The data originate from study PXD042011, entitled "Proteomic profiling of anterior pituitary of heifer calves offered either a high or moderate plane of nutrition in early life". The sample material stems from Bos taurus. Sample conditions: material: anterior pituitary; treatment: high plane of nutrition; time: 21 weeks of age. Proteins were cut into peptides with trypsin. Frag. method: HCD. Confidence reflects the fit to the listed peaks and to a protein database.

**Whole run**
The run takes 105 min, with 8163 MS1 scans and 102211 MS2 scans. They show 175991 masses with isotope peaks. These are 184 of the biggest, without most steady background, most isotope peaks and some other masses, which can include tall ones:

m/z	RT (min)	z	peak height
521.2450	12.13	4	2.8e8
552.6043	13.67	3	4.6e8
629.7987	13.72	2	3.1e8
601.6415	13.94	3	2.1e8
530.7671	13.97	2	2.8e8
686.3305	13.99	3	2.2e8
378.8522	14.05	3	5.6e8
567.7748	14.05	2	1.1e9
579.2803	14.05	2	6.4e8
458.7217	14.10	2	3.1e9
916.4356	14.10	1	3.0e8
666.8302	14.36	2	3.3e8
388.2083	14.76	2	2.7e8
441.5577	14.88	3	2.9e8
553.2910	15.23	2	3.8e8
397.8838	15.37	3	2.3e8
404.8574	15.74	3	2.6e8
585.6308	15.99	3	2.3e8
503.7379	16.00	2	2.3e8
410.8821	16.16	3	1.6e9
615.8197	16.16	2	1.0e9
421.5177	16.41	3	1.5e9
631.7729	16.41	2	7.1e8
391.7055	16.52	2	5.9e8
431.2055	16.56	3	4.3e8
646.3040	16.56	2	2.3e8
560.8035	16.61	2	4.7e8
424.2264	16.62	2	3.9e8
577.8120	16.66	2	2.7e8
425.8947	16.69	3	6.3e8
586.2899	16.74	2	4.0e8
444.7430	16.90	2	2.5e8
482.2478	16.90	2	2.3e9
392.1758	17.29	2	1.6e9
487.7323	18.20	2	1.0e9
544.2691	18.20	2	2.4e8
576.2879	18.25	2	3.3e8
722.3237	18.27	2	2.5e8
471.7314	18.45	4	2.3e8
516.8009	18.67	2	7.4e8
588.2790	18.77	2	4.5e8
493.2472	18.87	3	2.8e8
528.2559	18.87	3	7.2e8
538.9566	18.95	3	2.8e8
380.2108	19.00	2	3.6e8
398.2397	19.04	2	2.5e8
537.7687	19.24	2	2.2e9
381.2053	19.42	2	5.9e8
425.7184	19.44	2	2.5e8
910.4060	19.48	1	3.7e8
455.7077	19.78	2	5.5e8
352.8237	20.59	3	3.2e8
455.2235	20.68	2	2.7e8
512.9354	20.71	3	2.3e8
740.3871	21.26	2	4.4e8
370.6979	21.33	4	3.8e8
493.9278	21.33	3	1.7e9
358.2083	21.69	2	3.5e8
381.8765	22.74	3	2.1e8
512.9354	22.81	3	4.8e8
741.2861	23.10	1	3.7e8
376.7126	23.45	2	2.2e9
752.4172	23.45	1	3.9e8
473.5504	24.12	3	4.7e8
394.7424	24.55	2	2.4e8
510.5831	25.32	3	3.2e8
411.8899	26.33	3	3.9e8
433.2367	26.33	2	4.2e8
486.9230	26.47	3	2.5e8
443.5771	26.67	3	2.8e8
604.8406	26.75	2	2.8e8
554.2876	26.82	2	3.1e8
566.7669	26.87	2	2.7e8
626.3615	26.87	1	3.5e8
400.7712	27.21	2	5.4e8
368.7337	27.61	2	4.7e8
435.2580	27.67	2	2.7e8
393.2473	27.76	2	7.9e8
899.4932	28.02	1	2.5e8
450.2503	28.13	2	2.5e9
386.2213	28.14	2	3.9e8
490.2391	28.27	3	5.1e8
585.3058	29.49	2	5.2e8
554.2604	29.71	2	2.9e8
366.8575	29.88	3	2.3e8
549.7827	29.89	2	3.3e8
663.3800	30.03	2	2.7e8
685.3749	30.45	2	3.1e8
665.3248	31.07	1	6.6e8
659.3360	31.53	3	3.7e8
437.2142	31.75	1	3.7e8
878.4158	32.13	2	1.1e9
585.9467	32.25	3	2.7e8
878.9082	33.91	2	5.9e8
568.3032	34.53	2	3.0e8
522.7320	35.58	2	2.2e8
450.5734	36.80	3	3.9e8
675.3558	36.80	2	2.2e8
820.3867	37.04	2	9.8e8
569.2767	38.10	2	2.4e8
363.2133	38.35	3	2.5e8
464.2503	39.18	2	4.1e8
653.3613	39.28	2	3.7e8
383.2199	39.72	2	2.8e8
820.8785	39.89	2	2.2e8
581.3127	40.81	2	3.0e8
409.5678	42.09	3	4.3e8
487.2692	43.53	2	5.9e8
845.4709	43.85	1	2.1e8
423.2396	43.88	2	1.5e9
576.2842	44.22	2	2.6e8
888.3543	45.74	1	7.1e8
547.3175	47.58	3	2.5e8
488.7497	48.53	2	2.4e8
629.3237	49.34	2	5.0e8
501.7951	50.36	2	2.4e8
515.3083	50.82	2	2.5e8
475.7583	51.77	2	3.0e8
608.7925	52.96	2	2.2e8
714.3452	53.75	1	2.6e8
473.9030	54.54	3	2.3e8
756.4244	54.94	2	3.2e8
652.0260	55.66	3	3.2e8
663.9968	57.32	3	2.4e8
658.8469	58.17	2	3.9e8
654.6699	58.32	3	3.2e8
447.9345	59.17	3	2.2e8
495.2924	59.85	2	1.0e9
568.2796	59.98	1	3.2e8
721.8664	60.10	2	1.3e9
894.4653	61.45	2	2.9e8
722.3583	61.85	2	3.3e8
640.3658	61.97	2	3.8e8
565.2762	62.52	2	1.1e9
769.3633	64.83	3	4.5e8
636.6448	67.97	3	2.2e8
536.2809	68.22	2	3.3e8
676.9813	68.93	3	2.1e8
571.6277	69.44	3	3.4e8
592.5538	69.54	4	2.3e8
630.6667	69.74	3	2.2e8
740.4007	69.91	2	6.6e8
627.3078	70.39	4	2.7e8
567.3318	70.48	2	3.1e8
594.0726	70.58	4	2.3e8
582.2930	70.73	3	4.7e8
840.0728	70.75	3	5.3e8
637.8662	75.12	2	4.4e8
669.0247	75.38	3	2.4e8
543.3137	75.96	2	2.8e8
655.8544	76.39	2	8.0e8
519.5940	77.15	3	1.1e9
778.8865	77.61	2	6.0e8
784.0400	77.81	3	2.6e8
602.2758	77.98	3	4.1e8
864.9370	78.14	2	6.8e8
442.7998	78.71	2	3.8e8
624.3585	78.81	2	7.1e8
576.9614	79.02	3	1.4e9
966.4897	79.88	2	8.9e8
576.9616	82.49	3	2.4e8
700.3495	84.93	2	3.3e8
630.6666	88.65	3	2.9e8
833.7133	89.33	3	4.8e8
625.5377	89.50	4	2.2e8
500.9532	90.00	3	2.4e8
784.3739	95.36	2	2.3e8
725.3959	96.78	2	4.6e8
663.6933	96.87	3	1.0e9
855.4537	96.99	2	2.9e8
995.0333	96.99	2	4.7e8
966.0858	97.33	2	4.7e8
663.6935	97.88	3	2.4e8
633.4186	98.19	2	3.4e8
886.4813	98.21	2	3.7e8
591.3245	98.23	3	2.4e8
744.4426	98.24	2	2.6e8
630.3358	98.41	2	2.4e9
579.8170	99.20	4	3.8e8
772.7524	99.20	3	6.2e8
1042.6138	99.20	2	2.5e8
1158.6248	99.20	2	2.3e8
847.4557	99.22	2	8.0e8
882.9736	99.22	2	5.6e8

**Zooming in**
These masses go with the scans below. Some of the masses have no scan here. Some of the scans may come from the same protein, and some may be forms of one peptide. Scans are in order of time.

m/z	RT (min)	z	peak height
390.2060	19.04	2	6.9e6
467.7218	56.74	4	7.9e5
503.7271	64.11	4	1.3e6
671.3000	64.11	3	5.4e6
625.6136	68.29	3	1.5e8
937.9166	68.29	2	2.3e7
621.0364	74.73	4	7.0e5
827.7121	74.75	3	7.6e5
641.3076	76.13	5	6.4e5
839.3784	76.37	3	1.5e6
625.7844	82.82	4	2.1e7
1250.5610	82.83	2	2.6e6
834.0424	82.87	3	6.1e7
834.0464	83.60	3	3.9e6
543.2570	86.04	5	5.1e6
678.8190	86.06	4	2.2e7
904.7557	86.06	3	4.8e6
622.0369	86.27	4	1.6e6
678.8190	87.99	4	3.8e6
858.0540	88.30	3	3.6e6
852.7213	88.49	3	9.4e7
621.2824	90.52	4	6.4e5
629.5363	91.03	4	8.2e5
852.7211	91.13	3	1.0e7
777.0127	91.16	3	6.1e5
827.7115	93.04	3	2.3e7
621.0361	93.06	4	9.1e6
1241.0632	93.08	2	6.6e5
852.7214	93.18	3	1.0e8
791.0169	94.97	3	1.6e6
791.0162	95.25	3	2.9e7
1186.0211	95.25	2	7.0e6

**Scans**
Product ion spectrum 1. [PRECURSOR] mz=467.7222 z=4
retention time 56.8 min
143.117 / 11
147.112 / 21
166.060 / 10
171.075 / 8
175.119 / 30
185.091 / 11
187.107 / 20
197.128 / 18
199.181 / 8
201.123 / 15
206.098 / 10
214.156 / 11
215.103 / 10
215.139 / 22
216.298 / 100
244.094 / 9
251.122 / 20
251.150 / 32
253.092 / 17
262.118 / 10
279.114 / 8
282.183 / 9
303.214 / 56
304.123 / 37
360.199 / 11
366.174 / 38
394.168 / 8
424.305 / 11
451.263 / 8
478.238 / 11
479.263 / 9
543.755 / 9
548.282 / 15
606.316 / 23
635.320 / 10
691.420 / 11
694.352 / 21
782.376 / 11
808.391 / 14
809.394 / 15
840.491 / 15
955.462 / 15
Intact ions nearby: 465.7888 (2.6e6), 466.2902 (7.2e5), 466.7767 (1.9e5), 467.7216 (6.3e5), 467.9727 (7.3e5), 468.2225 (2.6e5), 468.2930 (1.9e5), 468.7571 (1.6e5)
Assignment: IHDLSSEMFNEFDKR
Chance of being right: 99%
Protein: Prolactin (PRL, P01239)
Fragment annotation: y1 at 175.119 | y2 at 303.214 | y5 at 694.352 | y6 at 808.391 | y7 at 955.462 | y7²⁺ at 478.238 | y8²⁺ at 543.755 | b2 at 251.150 | b3 at 366.174 | b4 at 479.263 | b7 at 782.376 | b5-H2O at 548.282 | b6-H2O at 635.320 | a4 at 451.263 | y6 13C at 809.394

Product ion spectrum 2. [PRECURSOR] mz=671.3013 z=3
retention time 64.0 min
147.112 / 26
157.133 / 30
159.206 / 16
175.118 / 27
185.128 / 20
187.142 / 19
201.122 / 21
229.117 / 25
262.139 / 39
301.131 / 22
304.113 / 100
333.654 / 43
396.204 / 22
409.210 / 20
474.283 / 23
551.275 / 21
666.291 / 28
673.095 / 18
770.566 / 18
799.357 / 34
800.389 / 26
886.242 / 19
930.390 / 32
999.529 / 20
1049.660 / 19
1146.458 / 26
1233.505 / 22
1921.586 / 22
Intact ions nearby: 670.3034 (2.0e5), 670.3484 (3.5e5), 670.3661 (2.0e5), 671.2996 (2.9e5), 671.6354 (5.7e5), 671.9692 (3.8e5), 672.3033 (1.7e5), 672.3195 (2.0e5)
Assignment: HYIHDLSSEMFNEFDK
Chance of being right: 99%
Protein: Prolactin (PRL, P01239)
Fragment annotation: y1 at 147.112 | y2 at 262.139 | y3 at 409.210 | y6 at 799.357 | y7 at 930.390 | y9 at 1146.458 | y10 at 1233.505 | b2 at 301.131 | b4 at 551.275 | b5 at 666.291 | b5²⁺ at 333.654 | b3-H2O at 396.204 | internal LS at 201.122 | internal DL at 229.117 | internal SSE at 304.113

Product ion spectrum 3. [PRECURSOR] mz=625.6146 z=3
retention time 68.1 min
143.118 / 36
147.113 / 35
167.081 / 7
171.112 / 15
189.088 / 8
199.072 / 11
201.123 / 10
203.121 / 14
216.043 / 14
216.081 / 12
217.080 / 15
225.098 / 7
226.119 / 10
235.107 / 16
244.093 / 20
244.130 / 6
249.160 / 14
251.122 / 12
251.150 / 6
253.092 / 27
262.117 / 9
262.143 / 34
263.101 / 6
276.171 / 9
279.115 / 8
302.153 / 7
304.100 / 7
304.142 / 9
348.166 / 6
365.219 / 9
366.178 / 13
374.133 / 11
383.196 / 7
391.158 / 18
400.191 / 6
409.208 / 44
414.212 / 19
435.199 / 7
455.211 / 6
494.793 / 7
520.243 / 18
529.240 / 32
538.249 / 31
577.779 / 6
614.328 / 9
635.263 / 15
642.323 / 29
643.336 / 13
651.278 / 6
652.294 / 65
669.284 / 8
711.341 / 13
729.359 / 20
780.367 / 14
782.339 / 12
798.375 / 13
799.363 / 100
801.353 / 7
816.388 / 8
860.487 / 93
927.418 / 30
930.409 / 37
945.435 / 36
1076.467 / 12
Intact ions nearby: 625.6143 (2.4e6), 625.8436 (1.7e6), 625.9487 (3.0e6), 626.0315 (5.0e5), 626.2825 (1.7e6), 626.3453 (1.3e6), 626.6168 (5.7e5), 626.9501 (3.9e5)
Relative to scan 2, the neutral mass is about 137.06 Da lighter. Shared peaks include that scan's y1, y2, y3, y6 and y7. Shifted by that mass: scan 2's b4 to 414.212 (b3 here), b5 to 529.240 (b4 here).
Assignment: YIHDLSSEMFNEFDK
Chance of being right: 99%
Protein: Prolactin (PRL, P01239)
Fragment annotation: y1 at 147.113 | y2 at 262.143 | y3 at 409.208 | y4 at 538.249 | y5 at 652.294 | y6 at 799.363 | y6²⁺ at 400.191 | y7 at 930.409 | b3 at 414.212 | b4 at 529.240 | b5 at 642.323 | b6 at 729.359 | b7 at 816.388 | b8 at 945.435 | b9 at 1076.467 | b11²⁺ at 669.284 | y2-H2O at 244.130 | y4-H2O at 520.243 | y5-NH3 at 635.263 | y6-NH3 at 782.339 | b6-H2O at 711.341 | b7-H2O at 798.375 | b8-H2O at 927.418 | a2 at 249.160 | a5 at 614.328 | internal SE-CO at 189.088 | internal SE-H2O at 199.072 | internal LS at 201.123 | internal SE at 217.080 | internal HD-CO at 225.098 | internal FD-CO at 235.107 | internal NE at 244.093 | internal MF-CO at 251.122 | internal IH at 251.150 | internal HD at 253.092 | internal FN at 262.117 | internal FD at 263.101 | internal MF at 279.115 | internal IHD at 366.178 | internal FNE at 391.158

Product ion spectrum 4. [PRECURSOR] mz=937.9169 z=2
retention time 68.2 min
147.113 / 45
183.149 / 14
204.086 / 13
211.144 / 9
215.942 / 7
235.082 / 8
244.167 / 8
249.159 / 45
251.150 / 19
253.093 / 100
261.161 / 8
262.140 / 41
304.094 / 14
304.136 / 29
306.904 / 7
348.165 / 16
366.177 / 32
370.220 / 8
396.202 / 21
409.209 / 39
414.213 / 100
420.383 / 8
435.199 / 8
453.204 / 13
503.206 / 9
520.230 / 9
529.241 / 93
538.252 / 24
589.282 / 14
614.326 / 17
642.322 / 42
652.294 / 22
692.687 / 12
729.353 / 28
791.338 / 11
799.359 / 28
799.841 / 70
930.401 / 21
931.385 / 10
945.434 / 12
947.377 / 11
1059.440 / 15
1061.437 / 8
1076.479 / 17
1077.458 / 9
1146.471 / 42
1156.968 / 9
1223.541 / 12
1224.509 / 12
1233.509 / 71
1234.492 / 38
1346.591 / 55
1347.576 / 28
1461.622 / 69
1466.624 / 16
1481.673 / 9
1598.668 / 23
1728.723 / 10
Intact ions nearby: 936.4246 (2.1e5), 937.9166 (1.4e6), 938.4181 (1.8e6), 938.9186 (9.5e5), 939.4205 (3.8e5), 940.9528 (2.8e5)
The same neutral mass as scan 3, at another charge and at about the same time. Shared peaks include that scan's b9, y1, y2, y3, y4, y5, y6 and y7.
Assignment: YIHDLSSEMFNEFDK
Chance of being right: 99%
Protein: Prolactin (PRL, P01239)
Fragment annotation: y1 at 147.113 | y2 at 262.140 | y3 at 409.209 | y4 at 538.252 | y5 at 652.294 | y6 at 799.359 | y7 at 930.401 | y8 at 1059.440 | y9 at 1146.471 | y10 at 1233.509 | y11 at 1346.591 | y12 at 1461.622 | y13 at 1598.668 | y13²⁺ at 799.841 | b3 at 414.213 | b4 at 529.241 | b5 at 642.322 | b6 at 729.353 | b8 at 945.434 | b9 at 1076.479 | b10 at 1223.541 | b12 at 1466.624 | b14 at 1728.723 | y13-NH3²⁺ at 791.338 | b3-H2O at 396.202 | a2 at 249.159 | a5 at 614.326 | internal IH at 251.150 | internal HD at 253.093 | internal IHD at 366.177

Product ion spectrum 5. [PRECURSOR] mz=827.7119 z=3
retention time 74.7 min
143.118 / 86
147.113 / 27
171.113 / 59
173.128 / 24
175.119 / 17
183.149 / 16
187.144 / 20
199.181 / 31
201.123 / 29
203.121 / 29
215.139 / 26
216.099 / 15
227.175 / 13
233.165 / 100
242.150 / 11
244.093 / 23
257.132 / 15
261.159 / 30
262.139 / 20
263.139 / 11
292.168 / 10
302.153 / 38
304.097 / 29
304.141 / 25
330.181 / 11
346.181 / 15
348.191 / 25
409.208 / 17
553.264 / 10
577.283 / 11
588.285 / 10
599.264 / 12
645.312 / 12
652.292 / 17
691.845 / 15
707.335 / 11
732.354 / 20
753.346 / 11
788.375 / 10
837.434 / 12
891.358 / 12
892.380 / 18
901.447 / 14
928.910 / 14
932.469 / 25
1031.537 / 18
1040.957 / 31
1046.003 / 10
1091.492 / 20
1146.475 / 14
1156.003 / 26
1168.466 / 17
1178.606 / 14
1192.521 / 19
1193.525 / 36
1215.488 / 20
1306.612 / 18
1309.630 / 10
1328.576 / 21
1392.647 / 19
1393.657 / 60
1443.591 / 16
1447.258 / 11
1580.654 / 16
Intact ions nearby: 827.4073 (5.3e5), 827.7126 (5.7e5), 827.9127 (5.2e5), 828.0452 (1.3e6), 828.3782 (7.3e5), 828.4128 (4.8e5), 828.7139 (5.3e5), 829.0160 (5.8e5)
Against scan 2, the neutral mass is about 469.23 Da heavier. Recurring here: scan 2's y1, y2, y3 and y9.
Assignment: AVMVSHYIHDLS[Dehydrated]SEMFNEFDK
Chance of being right: 85%
Runners-up: something else, 15%
Protein: Prolactin (PRL, P01239)
Fragment annotation: y1 at 147.113 | y2 at 262.139 | y3 at 409.208 | y5 at 652.292 | y9 at 1146.475 | y10 at 1215.488 | y11 at 1328.576 | y13 at 1580.654 | y15²⁺ at 928.910 | y17²⁺ at 1040.957 | y19²⁺ at 1156.003 | b2 at 171.113 | b3 at 302.153 | b7 at 788.375 | b10²⁺ at 577.283 | a2 at 143.118 | internal VMV at 330.181

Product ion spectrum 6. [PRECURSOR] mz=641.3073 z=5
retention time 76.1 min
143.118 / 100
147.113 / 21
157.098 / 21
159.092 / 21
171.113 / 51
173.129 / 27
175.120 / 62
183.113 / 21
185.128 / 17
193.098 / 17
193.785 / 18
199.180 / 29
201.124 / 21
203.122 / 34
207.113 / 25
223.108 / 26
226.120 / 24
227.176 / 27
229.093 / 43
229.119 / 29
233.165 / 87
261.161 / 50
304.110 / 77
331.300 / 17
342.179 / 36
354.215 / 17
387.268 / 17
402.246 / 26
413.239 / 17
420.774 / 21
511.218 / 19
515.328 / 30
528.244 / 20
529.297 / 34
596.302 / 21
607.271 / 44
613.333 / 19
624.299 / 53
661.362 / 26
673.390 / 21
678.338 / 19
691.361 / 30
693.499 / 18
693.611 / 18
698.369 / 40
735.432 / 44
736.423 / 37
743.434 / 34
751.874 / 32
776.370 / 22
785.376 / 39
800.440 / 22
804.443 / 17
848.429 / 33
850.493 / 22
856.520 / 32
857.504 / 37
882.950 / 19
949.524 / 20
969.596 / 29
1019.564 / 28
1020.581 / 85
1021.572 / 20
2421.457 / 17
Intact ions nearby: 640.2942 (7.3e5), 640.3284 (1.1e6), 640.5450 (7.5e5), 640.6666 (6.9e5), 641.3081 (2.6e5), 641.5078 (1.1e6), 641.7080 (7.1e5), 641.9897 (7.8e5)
Assignment: AVMVSHYIHDLSSEMFNEFDKRYAQGK
Chance of being right: 60%
Runners-up: something else, 40%
Protein: Prolactin (PRL, P01239), if the peptide is right
Fragment annotation: y1 at 147.113 | y7 at 850.493 | y11²⁺ at 678.338 | y12²⁺ at 751.874 | b2 at 171.113 | b14²⁺ at 785.376 | b14-H2O²⁺ at 776.370 | a2 at 143.118

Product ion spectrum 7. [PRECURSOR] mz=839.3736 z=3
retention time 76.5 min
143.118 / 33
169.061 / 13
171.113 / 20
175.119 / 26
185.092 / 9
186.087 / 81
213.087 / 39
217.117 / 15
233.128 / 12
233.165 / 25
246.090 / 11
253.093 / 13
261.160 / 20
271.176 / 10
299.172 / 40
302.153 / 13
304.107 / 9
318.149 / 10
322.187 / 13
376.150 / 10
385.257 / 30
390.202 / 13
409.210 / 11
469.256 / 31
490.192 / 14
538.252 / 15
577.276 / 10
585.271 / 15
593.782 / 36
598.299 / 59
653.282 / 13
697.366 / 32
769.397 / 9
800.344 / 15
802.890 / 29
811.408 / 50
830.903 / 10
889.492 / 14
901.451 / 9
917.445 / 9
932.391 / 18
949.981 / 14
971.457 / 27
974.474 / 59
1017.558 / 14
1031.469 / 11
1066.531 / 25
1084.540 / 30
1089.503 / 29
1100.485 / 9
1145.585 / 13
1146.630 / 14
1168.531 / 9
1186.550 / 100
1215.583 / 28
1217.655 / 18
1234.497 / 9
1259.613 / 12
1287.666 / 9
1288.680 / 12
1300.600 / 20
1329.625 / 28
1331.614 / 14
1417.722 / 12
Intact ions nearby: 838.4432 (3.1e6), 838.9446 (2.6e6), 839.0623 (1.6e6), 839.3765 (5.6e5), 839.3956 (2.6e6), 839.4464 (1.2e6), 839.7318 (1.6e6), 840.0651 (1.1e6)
Assignment: AVM[Oxidation]VSHYIHDLSSEMFN[Deamidated]EFDK
Chance of being right: 65%
Runners-up: AVMVSHYIHDLSSEM[Oxidation]FN[Deamidated]EFDK, 10%; AVMVSHYIH[Oxidation]DLSSEMFN[Deamidated]EFDK, 5%; something else, 20%
The fragments leave the site open.
Protein: Prolactin (PRL, P01239)
Fragment annotation, taking the likeliest candidate: y3 at 409.210 | y4 at 538.252 | y5 at 653.282 | y6 at 800.344 | y10 at 1234.497 | b2 at 171.113 | b3 at 318.149 | b8 at 917.445 | b10²⁺ at 585.271 | a2 at 143.118

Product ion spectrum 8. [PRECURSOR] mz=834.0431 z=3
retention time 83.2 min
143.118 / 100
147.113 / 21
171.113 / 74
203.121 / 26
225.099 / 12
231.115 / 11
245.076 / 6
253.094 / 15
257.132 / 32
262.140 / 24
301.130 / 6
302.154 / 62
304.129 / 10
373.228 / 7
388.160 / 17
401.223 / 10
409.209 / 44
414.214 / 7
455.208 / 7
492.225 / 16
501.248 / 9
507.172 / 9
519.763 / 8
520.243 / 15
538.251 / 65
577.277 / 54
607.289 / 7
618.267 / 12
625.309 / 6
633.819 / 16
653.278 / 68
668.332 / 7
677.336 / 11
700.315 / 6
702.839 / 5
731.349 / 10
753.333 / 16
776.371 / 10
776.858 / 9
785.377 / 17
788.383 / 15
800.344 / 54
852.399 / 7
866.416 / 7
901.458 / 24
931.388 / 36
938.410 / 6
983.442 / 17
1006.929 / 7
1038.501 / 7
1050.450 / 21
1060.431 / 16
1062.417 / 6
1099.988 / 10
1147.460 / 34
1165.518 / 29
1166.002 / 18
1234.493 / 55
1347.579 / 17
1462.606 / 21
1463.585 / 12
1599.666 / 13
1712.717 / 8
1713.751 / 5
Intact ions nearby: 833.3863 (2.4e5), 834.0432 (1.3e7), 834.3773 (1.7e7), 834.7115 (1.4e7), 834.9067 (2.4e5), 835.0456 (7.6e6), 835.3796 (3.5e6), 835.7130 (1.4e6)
Compared with scan 5, the neutral mass is about 18.99 Da heavier. The peaks in common include that scan's b2, b3, b7, b10²⁺, y1, y2 and y3. Shifted by that mass, divided by the ion's charge: that scan's y10 to 1234.493, y11 to 1347.579, y13 to 1599.666, y15²⁺ to 938.410, y17²⁺ to 1050.450.
Assignment: AVMVSHYIHDLSSEMFN[Deamidated]EFDK
Chance of being right: 99%
Protein: Prolactin (PRL, P01239)
Fragment annotation: y1 at 147.113 | y2 at 262.140 | y3 at 409.209 | y4 at 538.251 | y5 at 653.278 | y6 at 800.344 | y7 at 931.388 | y8 at 1060.431 | y9 at 1147.460 | y10 at 1234.493 | y11 at 1347.579 | y12 at 1462.606 | y13 at 1599.666 | y15²⁺ at 938.410 | y17²⁺ at 1050.450 | y18²⁺ at 1099.988 | y19²⁺ at 1165.518 | b2 at 171.113 | b3 at 302.154 | b4 at 401.223 | b6 at 625.309 | b7 at 788.383 | b8 at 901.458 | b9²⁺ at 519.763 | b10²⁺ at 577.277 | b11²⁺ at 633.819 | b12²⁺ at 677.336 | b14²⁺ at 785.377 | y4-H2O at 520.243 | b12-H2O²⁺ at 668.332 | b14-H2O²⁺ at 776.371 | a2 at 143.118 | a4 at 373.228 | internal VM-CO at 203.121 | internal SH at 225.099 | internal VM at 231.115 | internal N[Deamidated]E at 245.076 | internal HD at 253.094 | internal HY at 301.130 | internal SHY at 388.160 | internal HYI at 414.214 | internal MVSH at 455.208 | internal SHYI at 501.248 | internal N[Deamidated]EFD at 507.172

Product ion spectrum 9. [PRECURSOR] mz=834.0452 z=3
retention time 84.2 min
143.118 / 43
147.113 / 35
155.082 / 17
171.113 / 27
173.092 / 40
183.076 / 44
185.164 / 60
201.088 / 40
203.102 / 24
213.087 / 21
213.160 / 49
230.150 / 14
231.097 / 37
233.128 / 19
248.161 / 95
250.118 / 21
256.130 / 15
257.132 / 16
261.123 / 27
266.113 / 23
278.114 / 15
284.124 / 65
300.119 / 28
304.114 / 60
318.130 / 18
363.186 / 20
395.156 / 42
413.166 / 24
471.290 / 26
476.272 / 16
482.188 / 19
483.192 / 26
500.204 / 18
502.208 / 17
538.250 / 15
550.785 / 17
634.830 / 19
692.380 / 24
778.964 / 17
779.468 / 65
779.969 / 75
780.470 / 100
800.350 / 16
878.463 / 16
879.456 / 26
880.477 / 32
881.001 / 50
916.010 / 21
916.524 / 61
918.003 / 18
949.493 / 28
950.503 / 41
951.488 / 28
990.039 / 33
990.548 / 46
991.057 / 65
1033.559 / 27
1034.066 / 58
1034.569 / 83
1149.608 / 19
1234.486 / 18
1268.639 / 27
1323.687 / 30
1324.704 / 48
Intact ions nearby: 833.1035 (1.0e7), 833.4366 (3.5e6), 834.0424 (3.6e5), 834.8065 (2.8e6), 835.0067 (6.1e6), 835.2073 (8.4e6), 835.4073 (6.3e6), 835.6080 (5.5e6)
Assignment: AVMVSHYIHDLSSEMFN[Deamidated]EFDK
Chance of being right: 40%
Runners-up: something else, 60%
Protein: Prolactin (PRL, P01239), if the peptide is right
Fragment annotation: y1 at 147.113 | y4 at 538.250 | y6 at 800.350 | y10 at 1234.486 | b2 at 171.113 | a2 at 143.118

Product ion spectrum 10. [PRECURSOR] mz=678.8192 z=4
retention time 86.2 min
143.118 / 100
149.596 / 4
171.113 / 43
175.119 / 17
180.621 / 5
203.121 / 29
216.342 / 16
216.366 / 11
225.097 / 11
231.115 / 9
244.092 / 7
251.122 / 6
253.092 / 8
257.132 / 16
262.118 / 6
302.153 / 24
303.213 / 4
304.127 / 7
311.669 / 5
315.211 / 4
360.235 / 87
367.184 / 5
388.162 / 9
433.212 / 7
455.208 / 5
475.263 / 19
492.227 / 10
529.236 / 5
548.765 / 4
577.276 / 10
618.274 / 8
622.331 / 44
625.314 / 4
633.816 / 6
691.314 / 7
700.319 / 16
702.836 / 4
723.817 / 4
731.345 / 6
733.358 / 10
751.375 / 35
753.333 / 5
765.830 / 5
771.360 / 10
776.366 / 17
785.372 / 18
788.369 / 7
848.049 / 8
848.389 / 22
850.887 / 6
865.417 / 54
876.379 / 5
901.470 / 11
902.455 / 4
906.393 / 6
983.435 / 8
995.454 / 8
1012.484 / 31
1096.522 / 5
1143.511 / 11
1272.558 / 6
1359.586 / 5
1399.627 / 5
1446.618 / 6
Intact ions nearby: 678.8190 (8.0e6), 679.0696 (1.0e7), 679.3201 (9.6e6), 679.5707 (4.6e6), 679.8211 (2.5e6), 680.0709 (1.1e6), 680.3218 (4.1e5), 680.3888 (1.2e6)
Compared with scan 8, the neutral mass is about 212.14 Da heavier. Shared peaks include scan 8's b2, b3, b6, b7, b8, b10²⁺, b11²⁺ and b14²⁺. Moved by the same mass: scan 8's y5 to 865.417 (y6 here), y6 to 1012.484 (y7 here), y7 to 1143.511 (y8 here), y8 to 1272.558 (y9 here), y9 to 1359.586 (y10 here).
Assignment: AVMVSHYIHDLSSEMFNEFDK[Carbamidomethyl]R
Chance of being right: 90%
Protein: Prolactin (PRL, P01239)
Fragment annotation: y1 at 175.119 | y2 at 360.235 | y2²⁺ at 180.621 | y3 at 475.263 | y4 at 622.331 | y4²⁺ at 311.669 | y5 at 751.375 | y6 at 865.417 | y6²⁺ at 433.212 | y7 at 1012.484 | y8 at 1143.511 | y9 at 1272.558 | y10 at 1359.586 | y11 at 1446.618 | y11²⁺ at 723.817 | y14²⁺ at 906.393 | y18³⁺ at 771.360 | y20³⁺ at 848.049 | b2 at 171.113 | b3 at 302.153 | b6 at 625.314 | b7 at 788.369 | b8 at 901.470 | b10²⁺ at 577.276 | b11²⁺ at 633.816 | b14²⁺ at 785.372 | b15²⁺ at 850.887 | y5-H2O at 733.358 | y5-H2O²⁺ at 367.184 | y6-NH3 at 848.389 | y7-NH3 at 995.454 | b14-H2O²⁺ at 776.366 | a2 at 143.118 | internal VM-CO at 203.121 | internal SH at 225.097 | internal VM at 231.115 | internal NE at 244.092 | internal HD at 253.092 | internal FN at 262.118 | internal SHY at 388.162 | internal MVSH at 455.208

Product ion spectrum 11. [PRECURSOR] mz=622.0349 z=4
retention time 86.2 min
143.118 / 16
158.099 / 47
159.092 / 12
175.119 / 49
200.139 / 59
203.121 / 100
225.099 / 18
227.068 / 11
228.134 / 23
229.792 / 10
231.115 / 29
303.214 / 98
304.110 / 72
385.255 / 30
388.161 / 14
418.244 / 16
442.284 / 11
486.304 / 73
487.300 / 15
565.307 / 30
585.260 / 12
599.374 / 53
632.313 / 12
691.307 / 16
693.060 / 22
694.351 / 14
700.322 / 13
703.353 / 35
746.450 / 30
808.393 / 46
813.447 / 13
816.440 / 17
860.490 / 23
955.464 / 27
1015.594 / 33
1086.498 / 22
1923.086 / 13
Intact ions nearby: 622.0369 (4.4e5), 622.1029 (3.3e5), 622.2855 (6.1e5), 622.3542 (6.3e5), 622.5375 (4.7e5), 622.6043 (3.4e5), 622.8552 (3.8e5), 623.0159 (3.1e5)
Against scan 1, the neutral mass is about 617.25 Da heavier. Shared peaks include scan 1's y1, y2, y5, y6 and y7.
Assignment: MVSHYIHDLSSEMFNEFDKR
Chance of being right: 90%
Protein: Prolactin (PRL, P01239)
Fragment annotation: y1 at 175.119 | y2 at 303.214 | y3 at 418.244 | y4 at 565.307 | y5 at 694.351 | y6 at 808.393 | y7 at 955.464 | y8 at 1086.498 | b2 at 231.115 | b12²⁺ at 700.322 | b12-H2O²⁺ at 691.307 | a2 at 203.121 | internal SH at 225.099 | internal SHY at 388.161

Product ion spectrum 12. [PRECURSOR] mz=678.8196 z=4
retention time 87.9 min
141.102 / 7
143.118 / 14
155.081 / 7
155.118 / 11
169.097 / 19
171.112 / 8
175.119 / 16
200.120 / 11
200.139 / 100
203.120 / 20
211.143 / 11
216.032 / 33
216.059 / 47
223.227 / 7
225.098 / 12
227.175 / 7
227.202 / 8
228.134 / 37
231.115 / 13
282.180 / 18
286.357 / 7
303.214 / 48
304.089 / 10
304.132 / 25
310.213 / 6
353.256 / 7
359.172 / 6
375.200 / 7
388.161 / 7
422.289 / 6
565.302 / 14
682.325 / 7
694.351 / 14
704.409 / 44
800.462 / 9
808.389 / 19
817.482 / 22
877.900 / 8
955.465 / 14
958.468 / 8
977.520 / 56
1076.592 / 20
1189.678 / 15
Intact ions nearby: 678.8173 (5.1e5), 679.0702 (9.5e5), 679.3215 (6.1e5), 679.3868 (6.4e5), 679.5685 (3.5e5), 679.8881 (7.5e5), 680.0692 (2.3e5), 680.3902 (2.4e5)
Assignment: [Carbamidomethyl]-AVMVSHYIHDLSSEMFNEFDKR
Chance of being right: 35%
Runners-up: something else, 65%
Protein: Prolactin (PRL, P01239), if the peptide is right
Fragment annotation: y1 at 175.119 | y2 at 303.214 | y4 at 565.302 | y5 at 694.351 | y6 at 808.389 | y7 at 955.465 | y14²⁺ at 877.900 | b2 at 228.134 | b3 at 359.172 | b6 at 682.325 | b8 at 958.468 | a2 at 200.139 | internal SHY at 388.161

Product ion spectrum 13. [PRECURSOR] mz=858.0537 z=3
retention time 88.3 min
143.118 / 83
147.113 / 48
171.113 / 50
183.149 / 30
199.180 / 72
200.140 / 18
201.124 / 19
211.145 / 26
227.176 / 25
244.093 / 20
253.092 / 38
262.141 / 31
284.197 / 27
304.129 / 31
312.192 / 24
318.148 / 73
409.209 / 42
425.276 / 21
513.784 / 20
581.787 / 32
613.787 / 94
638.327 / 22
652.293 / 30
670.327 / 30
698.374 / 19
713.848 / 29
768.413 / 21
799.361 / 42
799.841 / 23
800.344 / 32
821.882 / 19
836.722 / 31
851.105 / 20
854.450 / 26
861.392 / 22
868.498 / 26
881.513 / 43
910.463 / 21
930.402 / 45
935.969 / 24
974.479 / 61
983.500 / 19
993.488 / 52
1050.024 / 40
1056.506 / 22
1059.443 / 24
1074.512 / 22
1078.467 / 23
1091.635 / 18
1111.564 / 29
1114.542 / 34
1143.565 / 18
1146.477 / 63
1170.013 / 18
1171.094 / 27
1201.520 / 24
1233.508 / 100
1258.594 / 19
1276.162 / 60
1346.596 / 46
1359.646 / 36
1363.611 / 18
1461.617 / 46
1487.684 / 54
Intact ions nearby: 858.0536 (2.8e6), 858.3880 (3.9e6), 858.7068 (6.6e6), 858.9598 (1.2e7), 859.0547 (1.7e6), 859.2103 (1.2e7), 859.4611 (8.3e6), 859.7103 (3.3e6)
Against scan 8, the neutral mass is about 72.03 Da heavier. Recurring here: that scan's b2, y1, y2 and y3. Moved by the same mass, divided by the ion's charge: scan 8's y19²⁺ to 1201.520.
Assignment: AVM[Oxidation]VSH[Carbamidomethyl]YIHDLSSEMFNEFDK
Chance of being right: 70%
Runners-up: something else, 30%
Protein: Prolactin (PRL, P01239), if the peptide is right
Fragment annotation: y1 at 147.113 | y2 at 262.141 | y3 at 409.209 | y5 at 652.293 | y6 at 799.361 | y7 at 930.402 | y8 at 1059.443 | y9 at 1146.477 | y10 at 1233.508 | y11 at 1346.596 | y12 at 1461.617 | y13²⁺ at 799.841 | y17²⁺ at 1078.467 | y19²⁺ at 1201.520 | b2 at 171.113 | b3 at 318.148 | b7 at 861.392 | b8 at 974.479 | b10²⁺ at 613.787 | b11²⁺ at 670.327 | b12²⁺ at 713.848 | b14²⁺ at 821.882 | a2 at 143.118 | prec-CH4SO³⁺ at 836.722 | internal LS at 201.124 | internal NE at 244.093 | internal HD at 253.092 | y13²⁺ 13C at 800.344

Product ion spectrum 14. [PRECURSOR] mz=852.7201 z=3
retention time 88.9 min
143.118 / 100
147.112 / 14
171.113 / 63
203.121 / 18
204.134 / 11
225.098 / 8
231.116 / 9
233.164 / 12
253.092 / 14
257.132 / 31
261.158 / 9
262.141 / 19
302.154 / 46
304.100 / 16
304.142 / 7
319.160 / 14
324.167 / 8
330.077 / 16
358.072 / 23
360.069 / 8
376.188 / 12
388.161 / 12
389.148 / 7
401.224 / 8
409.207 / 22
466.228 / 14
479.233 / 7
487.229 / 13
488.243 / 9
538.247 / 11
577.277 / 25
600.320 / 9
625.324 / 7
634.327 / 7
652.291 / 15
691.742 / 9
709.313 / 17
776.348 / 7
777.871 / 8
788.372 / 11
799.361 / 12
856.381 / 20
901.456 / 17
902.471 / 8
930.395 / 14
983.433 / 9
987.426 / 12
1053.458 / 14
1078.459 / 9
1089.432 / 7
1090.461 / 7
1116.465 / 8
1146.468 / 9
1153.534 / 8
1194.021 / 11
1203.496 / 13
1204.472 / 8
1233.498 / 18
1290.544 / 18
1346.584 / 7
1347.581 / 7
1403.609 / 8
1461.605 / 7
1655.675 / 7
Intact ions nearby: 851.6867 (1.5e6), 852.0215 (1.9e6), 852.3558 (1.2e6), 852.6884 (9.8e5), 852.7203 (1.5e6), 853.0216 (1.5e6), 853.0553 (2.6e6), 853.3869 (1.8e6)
Assignment: AVMVSHYIHDLSSE[Carbamidomethyl]MFNEFDK
Chance of being right: 35%
Runners-up: AVMVSHYIHDLSSEM[Carbamidomethyl]FNEFDK, 15%; AVMVSHYIHDLSSEMFNEFD[Carbamidomethyl]K, 10%; AVMVSHYIHDLSSEMFNE[Carbamidomethyl]FDK, 5%; something else, 35%
The fragments leave the site open.
Protein: Prolactin (PRL, P01239), if the peptide is right
Fragment annotation, taking the likeliest candidate: y1 at 147.112 | y2 at 262.141 | y3 at 409.207 | y4 at 538.247 | y5 at 652.291 | y6 at 799.361 | y7 at 930.395 | y8 at 1116.465 | y9 at 1203.496 | y10 at 1290.544 | y11 at 1403.609 | y13 at 1655.675 | y17²⁺ at 1078.459 | b2 at 171.113 | b3 at 302.154 | b4 at 401.224 | b6 at 625.324 | b7 at 788.372 | b8 at 901.456 | b10 at 1153.534 | b10²⁺ at 577.277 | a2 at 143.118 | internal VM-CO at 203.121 | internal SH at 225.098 | internal VM at 231.116 | internal HD at 253.092 | internal VSH at 324.167 | internal SHY at 388.161 | internal VSHY at 487.229

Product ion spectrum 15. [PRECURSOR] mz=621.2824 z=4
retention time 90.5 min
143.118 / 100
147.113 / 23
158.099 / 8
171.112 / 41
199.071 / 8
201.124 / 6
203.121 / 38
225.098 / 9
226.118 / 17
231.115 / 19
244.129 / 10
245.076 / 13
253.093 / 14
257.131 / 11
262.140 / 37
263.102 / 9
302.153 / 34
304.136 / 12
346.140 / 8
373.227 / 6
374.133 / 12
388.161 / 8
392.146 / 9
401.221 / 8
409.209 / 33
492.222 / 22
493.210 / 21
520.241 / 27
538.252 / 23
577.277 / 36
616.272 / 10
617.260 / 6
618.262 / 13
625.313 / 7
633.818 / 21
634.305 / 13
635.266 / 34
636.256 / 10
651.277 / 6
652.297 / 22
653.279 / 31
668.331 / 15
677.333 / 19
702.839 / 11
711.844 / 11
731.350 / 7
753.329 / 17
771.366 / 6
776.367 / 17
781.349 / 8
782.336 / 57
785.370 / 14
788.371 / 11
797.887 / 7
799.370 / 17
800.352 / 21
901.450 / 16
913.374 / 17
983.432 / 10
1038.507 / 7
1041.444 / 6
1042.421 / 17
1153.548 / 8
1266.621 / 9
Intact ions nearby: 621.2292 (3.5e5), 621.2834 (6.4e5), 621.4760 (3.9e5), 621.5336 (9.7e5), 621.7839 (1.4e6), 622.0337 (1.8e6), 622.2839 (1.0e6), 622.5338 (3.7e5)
Assignment: none found

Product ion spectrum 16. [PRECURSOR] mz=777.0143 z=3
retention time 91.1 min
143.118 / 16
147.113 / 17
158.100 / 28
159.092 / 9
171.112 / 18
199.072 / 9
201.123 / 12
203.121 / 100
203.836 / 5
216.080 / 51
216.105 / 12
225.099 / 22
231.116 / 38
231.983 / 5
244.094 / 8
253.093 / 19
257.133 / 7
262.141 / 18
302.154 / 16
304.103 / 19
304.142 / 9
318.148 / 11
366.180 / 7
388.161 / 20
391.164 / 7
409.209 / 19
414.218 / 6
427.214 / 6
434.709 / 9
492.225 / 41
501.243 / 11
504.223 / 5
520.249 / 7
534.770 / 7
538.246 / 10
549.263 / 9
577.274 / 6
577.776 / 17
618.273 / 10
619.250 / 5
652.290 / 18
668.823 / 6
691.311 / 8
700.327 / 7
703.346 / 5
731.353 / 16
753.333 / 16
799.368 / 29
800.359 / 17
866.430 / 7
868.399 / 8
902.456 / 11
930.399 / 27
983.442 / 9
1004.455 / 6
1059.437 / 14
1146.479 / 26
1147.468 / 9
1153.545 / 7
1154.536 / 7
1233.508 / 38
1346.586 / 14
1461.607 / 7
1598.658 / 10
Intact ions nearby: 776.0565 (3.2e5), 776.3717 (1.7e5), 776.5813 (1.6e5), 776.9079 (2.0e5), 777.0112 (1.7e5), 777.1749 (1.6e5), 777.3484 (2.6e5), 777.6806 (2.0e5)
Against scan 11, the neutral mass is about 156.09 Da lighter. Recurring here: scan 11's b2 and b12²⁺. Moved by the same mass: that scan's y4 to 409.209 (y3 here), y6 to 652.290 (y5 here), y7 to 799.368 (y6 here), y8 to 930.399 (y7 here).
Assignment: MVSHYIHDLSSEMFNEFDK
Chance of being right: 99%
Protein: Prolactin (PRL, P01239)
Fragment annotation: y1 at 147.113 | y2 at 262.141 | y3 at 409.209 | y4 at 538.246 | y5 at 652.290 | y6 at 799.368 | y7 at 930.399 | y8 at 1059.437 | y9 at 1146.479 | y10 at 1233.508 | y11 at 1346.586 | y12 at 1461.607 | y13 at 1598.658 | b2 at 231.116 | b3 at 318.148 | b5 at 618.273 | b6 at 731.353 | b6²⁺ at 366.180 | b7 at 868.399 | b7²⁺ at 434.709 | b8 at 983.442 | b8²⁺ at 492.225 | b12²⁺ at 700.327 | y4-H2O at 520.249 | b12-H2O²⁺ at 691.311 | a2 at 203.121 | internal LS at 201.123 | internal SH at 225.099 | internal NE at 244.094 | internal HD at 253.093 | internal SHY at 388.161 | internal FNE at 391.164 | internal SHYI at 501.243

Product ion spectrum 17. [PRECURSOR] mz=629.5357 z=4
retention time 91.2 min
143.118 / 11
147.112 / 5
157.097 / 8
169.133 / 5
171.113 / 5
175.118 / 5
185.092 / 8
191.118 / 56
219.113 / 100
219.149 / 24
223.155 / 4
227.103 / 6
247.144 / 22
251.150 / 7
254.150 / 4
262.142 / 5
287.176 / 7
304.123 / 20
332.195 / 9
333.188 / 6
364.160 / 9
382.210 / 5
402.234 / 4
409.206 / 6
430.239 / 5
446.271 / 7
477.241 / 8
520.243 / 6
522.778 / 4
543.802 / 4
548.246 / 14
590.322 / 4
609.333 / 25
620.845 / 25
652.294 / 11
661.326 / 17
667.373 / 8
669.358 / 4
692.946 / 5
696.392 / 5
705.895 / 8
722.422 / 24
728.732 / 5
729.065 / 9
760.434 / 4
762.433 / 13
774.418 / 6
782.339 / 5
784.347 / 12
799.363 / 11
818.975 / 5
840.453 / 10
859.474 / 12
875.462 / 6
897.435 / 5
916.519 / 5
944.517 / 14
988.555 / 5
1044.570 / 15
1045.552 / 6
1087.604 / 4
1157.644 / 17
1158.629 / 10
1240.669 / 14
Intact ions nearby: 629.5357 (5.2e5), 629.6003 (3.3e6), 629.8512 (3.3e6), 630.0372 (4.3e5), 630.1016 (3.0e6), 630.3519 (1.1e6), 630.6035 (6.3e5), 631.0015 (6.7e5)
Assignment: AVM[Oxidation]VSHYIHDLSSEMFNEFDK
Chance of being right: 45%
Runners-up: AVMVSHYIHDLSSEM[Oxidation]FNEFDK, 40%
The fragments leave the site open.
Protein: Prolactin (PRL, P01239)
Fragment annotation, taking the likeliest candidate: y1 at 147.112 | y2 at 262.142 | y3 at 409.206 | y5 at 652.294 | y6 at 799.363 | y19³⁺ at 782.339 | b2 at 171.113 | y4-H2O at 520.243 | b3-CH4SO at 254.150 | a2 at 143.118
Likely co-fragmented peptide: FALPSPEHILGLPVGQHIYLSAR (4+, m/z 629.60): y1 at 175.118 | b2 at 219.113 | b3 at 332.195 | y3 at 333.188 | y4 at 446.271 | y5 at 609.333 | y6 at 722.422 | y7 at 859.474

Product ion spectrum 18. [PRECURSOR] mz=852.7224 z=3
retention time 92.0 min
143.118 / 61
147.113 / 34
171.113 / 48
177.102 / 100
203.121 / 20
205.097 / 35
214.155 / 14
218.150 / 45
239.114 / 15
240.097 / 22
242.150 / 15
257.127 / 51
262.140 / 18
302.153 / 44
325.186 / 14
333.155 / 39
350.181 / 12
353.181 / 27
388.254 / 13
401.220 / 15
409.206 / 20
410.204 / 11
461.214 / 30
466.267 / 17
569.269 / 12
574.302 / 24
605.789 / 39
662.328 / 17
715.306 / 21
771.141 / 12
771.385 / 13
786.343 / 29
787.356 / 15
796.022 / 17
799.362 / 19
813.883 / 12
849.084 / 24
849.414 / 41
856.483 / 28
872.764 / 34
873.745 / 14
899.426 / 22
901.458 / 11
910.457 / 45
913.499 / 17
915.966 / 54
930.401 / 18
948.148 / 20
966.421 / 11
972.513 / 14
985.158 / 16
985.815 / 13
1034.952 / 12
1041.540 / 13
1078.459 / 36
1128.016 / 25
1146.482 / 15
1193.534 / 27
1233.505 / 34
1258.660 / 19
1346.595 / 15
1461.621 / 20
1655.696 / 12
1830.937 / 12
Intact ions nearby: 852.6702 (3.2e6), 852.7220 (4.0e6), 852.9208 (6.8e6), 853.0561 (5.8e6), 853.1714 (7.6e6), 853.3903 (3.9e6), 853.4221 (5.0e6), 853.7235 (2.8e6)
Relative to scan 8, this peptide measures about 56.04 Da heavier. Recurring here: that scan's b2, b3, b4, b8, y1, y2 and y3. Moved by the same mass, divided by the ion's charge: that scan's y13 to 1655.696, y15²⁺ to 966.421, y17²⁺ to 1078.459, y18²⁺ to 1128.016, y19²⁺ to 1193.534.
Assignment: AVMVSHYIH[Carbamidomethyl]DLSSEMFNEFDK
Chance of being right: 90%
Protein: Prolactin (PRL, P01239)
Fragment annotation: y1 at 147.113 | y2 at 262.140 | y3 at 409.206 | y6 at 799.362 | y7 at 930.401 | y9 at 1146.482 | y10 at 1233.505 | y11 at 1346.595 | y12 at 1461.621 | y13 at 1655.696 | y15²⁺ at 966.421 | y16²⁺ at 1034.952 | y17²⁺ at 1078.459 | y18²⁺ at 1128.016 | y19²⁺ at 1193.534 | y19³⁺ at 796.022 | b2 at 171.113 | b3 at 302.153 | b4 at 401.220 | b8 at 901.458 | b10²⁺ at 605.789 | b11²⁺ at 662.328 | b14²⁺ at 813.883 | a2 at 143.118

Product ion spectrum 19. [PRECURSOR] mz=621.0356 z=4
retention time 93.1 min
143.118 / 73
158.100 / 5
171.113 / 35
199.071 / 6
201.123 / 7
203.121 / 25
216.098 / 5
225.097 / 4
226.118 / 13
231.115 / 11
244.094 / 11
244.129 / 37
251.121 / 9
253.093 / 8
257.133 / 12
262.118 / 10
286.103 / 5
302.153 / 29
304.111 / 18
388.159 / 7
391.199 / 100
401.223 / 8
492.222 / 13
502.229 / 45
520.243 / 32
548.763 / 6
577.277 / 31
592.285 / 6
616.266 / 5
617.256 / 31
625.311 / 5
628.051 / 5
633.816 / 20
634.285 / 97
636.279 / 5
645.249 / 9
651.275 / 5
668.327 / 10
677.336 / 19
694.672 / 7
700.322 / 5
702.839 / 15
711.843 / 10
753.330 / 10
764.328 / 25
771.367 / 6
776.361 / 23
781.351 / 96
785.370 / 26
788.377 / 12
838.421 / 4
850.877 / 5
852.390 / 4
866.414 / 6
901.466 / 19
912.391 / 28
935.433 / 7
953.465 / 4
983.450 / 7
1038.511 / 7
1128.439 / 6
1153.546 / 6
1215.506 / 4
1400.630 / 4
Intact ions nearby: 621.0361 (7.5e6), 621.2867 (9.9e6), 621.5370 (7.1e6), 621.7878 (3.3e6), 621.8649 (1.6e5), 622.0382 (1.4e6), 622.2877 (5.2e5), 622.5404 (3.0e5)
The same neutral mass as scan 5, in a different charge state, but 18 min later. A modification may sit on another residue here, which would move the fragments between the two sites. The peaks in common include scan 5's b2, b3, b7, b10²⁺ and y10.
Assignment: AVMVSHYIHDLSSEMFNEFD[Dehydrated]K
Chance of being right: 90%
Protein: Prolactin (PRL, P01239)
Fragment annotation: y2 at 244.129 | y3 at 391.199 | y4 at 520.243 | y5 at 634.285 | y6 at 781.351 | y7 at 912.391 | y10 at 1215.506 | b2 at 171.113 | b3 at 302.153 | b4 at 401.223 | b6 at 625.311 | b7 at 788.377 | b8 at 901.466 | b9 at 1038.511 | b10 at 1153.546 | b10²⁺ at 577.277 | b11²⁺ at 633.816 | b12²⁺ at 677.336 | b14²⁺ at 785.370 | y2-H2O at 226.118 | y4-H2O at 502.229 | y5-H2O at 616.266 | y5-NH3 at 617.256 | y6-NH3 at 764.328 | b12-H2O²⁺ at 668.327 | b13-H2O²⁺ at 711.843 | b14-H2O²⁺ at 776.361 | a2 at 143.118 | internal LS at 201.123 | internal VM-CO at 203.121 | internal NE-CO at 216.098 | internal SH at 225.097 | internal VM at 231.115 | internal NE at 244.094 | internal HD at 253.093 | internal FN at 262.118 | internal SSE-H2O at 286.103 | internal SSE at 304.111 | internal SHY at 388.159

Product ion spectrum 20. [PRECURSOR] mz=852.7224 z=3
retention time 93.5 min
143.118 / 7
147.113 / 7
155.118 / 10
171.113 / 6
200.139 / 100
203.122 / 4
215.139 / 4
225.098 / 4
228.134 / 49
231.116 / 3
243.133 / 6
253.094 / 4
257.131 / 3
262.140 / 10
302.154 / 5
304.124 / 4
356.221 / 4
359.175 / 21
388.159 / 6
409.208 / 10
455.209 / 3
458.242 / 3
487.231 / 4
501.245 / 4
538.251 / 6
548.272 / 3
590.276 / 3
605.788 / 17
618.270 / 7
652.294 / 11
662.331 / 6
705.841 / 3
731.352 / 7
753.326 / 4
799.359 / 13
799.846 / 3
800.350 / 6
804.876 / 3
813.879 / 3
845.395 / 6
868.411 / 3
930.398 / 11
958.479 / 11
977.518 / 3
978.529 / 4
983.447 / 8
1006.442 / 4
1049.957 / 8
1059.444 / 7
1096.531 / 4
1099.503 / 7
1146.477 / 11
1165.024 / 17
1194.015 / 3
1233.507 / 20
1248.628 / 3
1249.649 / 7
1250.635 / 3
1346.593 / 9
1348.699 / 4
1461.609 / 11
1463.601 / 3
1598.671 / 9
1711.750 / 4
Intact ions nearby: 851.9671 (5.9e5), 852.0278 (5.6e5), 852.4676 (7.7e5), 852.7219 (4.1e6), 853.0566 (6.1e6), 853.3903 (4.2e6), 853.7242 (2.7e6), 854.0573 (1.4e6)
The same precursor as scan 18, but 2 min later. A modification may sit on another residue here, which would move the fragments between the two sites. Shared peaks include that scan's y2, y3, y6, y7, y9, y10, y11 and y12.
Assignment: [Carbamidomethyl]-AVMVSHYIHDLSSEMFNEFDK
Chance of being right: 70%
Runners-up: something else, 30%
Protein: Prolactin (PRL, P01239), if the peptide is right
Fragment annotation: y1 at 147.113 | y2 at 262.140 | y3 at 409.208 | y4 at 538.251 | y5 at 652.294 | y6 at 799.359 | y7 at 930.398 | y8 at 1059.444 | y9 at 1146.477 | y10 at 1233.507 | y11 at 1346.593 | y12 at 1461.609 | y13 at 1598.671 | y13²⁺ at 799.846 | y14 at 1711.750 | y16²⁺ at 1006.442 | y17²⁺ at 1049.957 | y18²⁺ at 1099.503 | y19²⁺ at 1165.024 | b2 at 228.134 | b3 at 359.175 | b4 at 458.242 | b7 at 845.395 | b8 at 958.479 | b9²⁺ at 548.272 | b10²⁺ at 605.788 | b11²⁺ at 662.331 | b12²⁺ at 705.841 | b14²⁺ at 813.879 | b14-H2O²⁺ at 804.876 | a2 at 200.139 | internal VM-CO at 203.122 | internal SH at 225.098 | internal VM at 231.116 | internal HD at 253.094 | internal SHY at 388.159 | internal MVSH at 455.209 | internal VSHY at 487.231 | internal SHYI at 501.245

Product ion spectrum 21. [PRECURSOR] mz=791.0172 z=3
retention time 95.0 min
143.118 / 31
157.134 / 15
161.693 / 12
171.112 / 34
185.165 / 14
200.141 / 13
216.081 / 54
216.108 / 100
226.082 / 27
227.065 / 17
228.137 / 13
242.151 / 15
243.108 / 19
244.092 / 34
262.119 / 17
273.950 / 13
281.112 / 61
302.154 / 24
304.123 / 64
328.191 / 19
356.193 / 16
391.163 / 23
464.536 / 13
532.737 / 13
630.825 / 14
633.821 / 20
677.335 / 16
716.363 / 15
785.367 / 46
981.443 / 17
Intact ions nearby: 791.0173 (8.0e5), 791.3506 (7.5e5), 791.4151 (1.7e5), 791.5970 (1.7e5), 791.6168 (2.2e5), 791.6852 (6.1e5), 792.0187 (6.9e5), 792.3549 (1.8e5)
Against scan 10, this peptide measures about 341.22 Da lighter. Shared peaks include that scan's b2, b3, b11²⁺ and b14²⁺. Shifted by that mass: that scan's y4 to 281.112 (y2 here).
Assignment: AVMVSHYIHDLSSEMFNEFD
Chance of being right: 90%
Protein: Prolactin (PRL, P01239)
Fragment annotation: y2 at 281.112 | b2 at 171.112 | b3 at 302.154 | b11²⁺ at 633.821 | b12²⁺ at 677.335 | b14²⁺ at 785.367 | b17²⁺ at 981.443 | a2 at 143.118 | internal FNE at 391.163

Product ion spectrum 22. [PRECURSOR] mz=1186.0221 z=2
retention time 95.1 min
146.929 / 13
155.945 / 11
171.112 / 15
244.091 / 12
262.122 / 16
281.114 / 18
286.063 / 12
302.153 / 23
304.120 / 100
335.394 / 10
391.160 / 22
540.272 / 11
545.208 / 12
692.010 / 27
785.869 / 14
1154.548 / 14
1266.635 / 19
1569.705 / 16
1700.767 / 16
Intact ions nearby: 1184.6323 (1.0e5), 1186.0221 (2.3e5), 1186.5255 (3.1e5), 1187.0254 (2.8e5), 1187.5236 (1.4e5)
Same neutral mass as scan 21, in a different charge state and at about the same time. Recurring here: that scan's b2, b3 and y2.
Assignment: AVMVSHYIHDLSSEMFNEFD
Chance of being right: 90%
Protein: Prolactin (PRL, P01239)
Fragment annotation: y2 at 281.114 | b2 at 171.112 | b3 at 302.153 | b11 at 1266.635 | b14 at 1569.705 | b15 at 1700.767 | internal FNE at 391.160

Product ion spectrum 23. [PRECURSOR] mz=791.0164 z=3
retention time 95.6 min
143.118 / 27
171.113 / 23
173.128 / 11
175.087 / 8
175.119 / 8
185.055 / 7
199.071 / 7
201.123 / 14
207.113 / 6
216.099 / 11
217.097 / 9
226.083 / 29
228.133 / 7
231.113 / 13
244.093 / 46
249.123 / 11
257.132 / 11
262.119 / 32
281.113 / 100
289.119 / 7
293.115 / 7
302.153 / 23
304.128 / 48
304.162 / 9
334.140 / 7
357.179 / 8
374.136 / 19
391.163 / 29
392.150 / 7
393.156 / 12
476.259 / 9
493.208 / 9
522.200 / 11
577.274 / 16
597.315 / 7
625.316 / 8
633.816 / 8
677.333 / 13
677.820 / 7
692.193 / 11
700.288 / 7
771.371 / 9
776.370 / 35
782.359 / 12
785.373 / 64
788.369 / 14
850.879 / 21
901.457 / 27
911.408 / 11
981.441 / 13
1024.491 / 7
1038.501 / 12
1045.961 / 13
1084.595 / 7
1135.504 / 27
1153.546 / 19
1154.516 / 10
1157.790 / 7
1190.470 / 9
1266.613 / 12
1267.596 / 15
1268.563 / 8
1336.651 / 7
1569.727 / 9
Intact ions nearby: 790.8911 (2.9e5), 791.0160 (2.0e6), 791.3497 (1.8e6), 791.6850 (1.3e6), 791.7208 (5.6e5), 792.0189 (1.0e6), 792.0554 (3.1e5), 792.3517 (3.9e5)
The same neutral mass as scan 22, at another charge. Recurring here: that scan's b2, b3, b11, b14 and y2.
Assignment: AVMVSHYIHDLSSEMFNEFD
Chance of being right: 99%
Protein: Prolactin (PRL, P01239)
Fragment annotation: y2 at 281.113 | b2 at 171.113 | b3 at 302.153 | b6 at 625.316 | b7 at 788.369 | b8 at 901.457 | b9 at 1038.501 | b10 at 1153.546 | b10²⁺ at 577.274 | b11 at 1266.613 | b11²⁺ at 633.816 | b12²⁺ at 677.333 | b14 at 1569.727 | b14²⁺ at 785.373 | b15²⁺ at 850.879 | b17²⁺ at 981.441 | b18²⁺ at 1045.961 | y3-H2O at 392.150 | b14-H2O²⁺ at 776.370 | a2 at 143.118 | a6 at 597.315 | internal LS-CO at 173.128 | internal LS at 201.123 | internal NE-CO at 216.099 | internal NE-H2O at 226.083 | internal VM at 231.113 | internal NE at 244.093 | internal FN at 262.119 | internal FNE at 391.163 | internal MFN at 393.156 | internal EMFN at 522.200

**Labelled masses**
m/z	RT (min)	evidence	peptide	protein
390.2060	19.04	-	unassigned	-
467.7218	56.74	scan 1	IHDLSSEMFNEFDKR	PRL
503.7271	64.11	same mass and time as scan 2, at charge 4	HYIHDLSSEMFNEFDK	PRL
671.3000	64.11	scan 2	HYIHDLSSEMFNEFDK	PRL
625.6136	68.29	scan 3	YIHDLSSEMFNEFDK	PRL
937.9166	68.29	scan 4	YIHDLSSEMFNEFDK	PRL
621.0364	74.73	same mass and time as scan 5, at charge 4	AVMVSHYIHDLS[Dehydrated]SEMFNEFDK	PRL
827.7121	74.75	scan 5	AVMVSHYIHDLS[Dehydrated]SEMFNEFDK	PRL
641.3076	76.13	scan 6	AVMVSHYIHDLSSEMFNEFDKRYAQGK (uncertain)	PRL, if the peptide is right
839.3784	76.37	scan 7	AVM[Oxidation]VSHYIHDLSSEMFN[Deamidated]EFDK (site uncertain)	PRL
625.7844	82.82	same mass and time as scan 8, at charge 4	AVMVSHYIHDLSSEMFN[Deamidated]EFDK	PRL
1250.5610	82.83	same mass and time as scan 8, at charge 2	AVMVSHYIHDLSSEMFN[Deamidated]EFDK	PRL
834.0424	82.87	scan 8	AVMVSHYIHDLSSEMFN[Deamidated]EFDK	PRL
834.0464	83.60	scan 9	AVMVSHYIHDLSSEMFN[Deamidated]EFDK (only a guess)	PRL, if the peptide is right
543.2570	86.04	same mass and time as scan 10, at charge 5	AVMVSHYIHDLSSEMFNEFDK[Carbamidomethyl]R	PRL
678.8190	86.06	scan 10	AVMVSHYIHDLSSEMFNEFDK[Carbamidomethyl]R	PRL
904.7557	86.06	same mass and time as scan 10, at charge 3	AVMVSHYIHDLSSEMFNEFDK[Carbamidomethyl]R	PRL
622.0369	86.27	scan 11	MVSHYIHDLSSEMFNEFDKR	PRL
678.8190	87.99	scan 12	[Carbamidomethyl]-AVMVSHYIHDLSSEMFNEFDKR (only a guess)	PRL, if the peptide is right
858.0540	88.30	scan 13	AVM[Oxidation]VSH[Carbamidomethyl]YIHDLSSEMFNEFDK (uncertain)	PRL, if the peptide is right
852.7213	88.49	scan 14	AVMVSHYIHDLSSE[Carbamidomethyl]MFNEFDK (only a guess)	PRL, if the peptide is right
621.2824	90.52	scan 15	unassigned	-
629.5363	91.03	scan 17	AVM[Oxidation]VSHYIHDLSSEMFNEFDK (site uncertain)	PRL
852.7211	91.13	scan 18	AVMVSHYIH[Carbamidomethyl]DLSSEMFNEFDK	PRL
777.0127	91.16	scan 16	MVSHYIHDLSSEMFNEFDK	PRL
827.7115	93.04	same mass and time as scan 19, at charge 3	AVMVSHYIHDLSSEMFNEFD[Dehydrated]K	PRL
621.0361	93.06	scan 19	AVMVSHYIHDLSSEMFNEFD[Dehydrated]K	PRL
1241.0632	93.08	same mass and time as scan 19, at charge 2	AVMVSHYIHDLSSEMFNEFD[Dehydrated]K	PRL
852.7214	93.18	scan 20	[Carbamidomethyl]-AVMVSHYIHDLSSEMFNEFDK (uncertain)	PRL, if the peptide is right
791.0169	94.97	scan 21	AVMVSHYIHDLSSEMFNEFD	PRL
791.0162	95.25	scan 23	AVMVSHYIHDLSSEMFNEFD	PRL
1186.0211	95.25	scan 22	AVMVSHYIHDLSSEMFNEFD	PRL

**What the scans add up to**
- Scans 1, 2, 3, 4, 5, 7, 8, 10, 11, 16, 17, 18, 19, 21, 22 and 23: 8 peptides of Prolactin (PRL, P01239). These scans cover residues 52-73 of its 229 residues. Scans 6, 9, 12, 13, 14 and 20 may belong here too.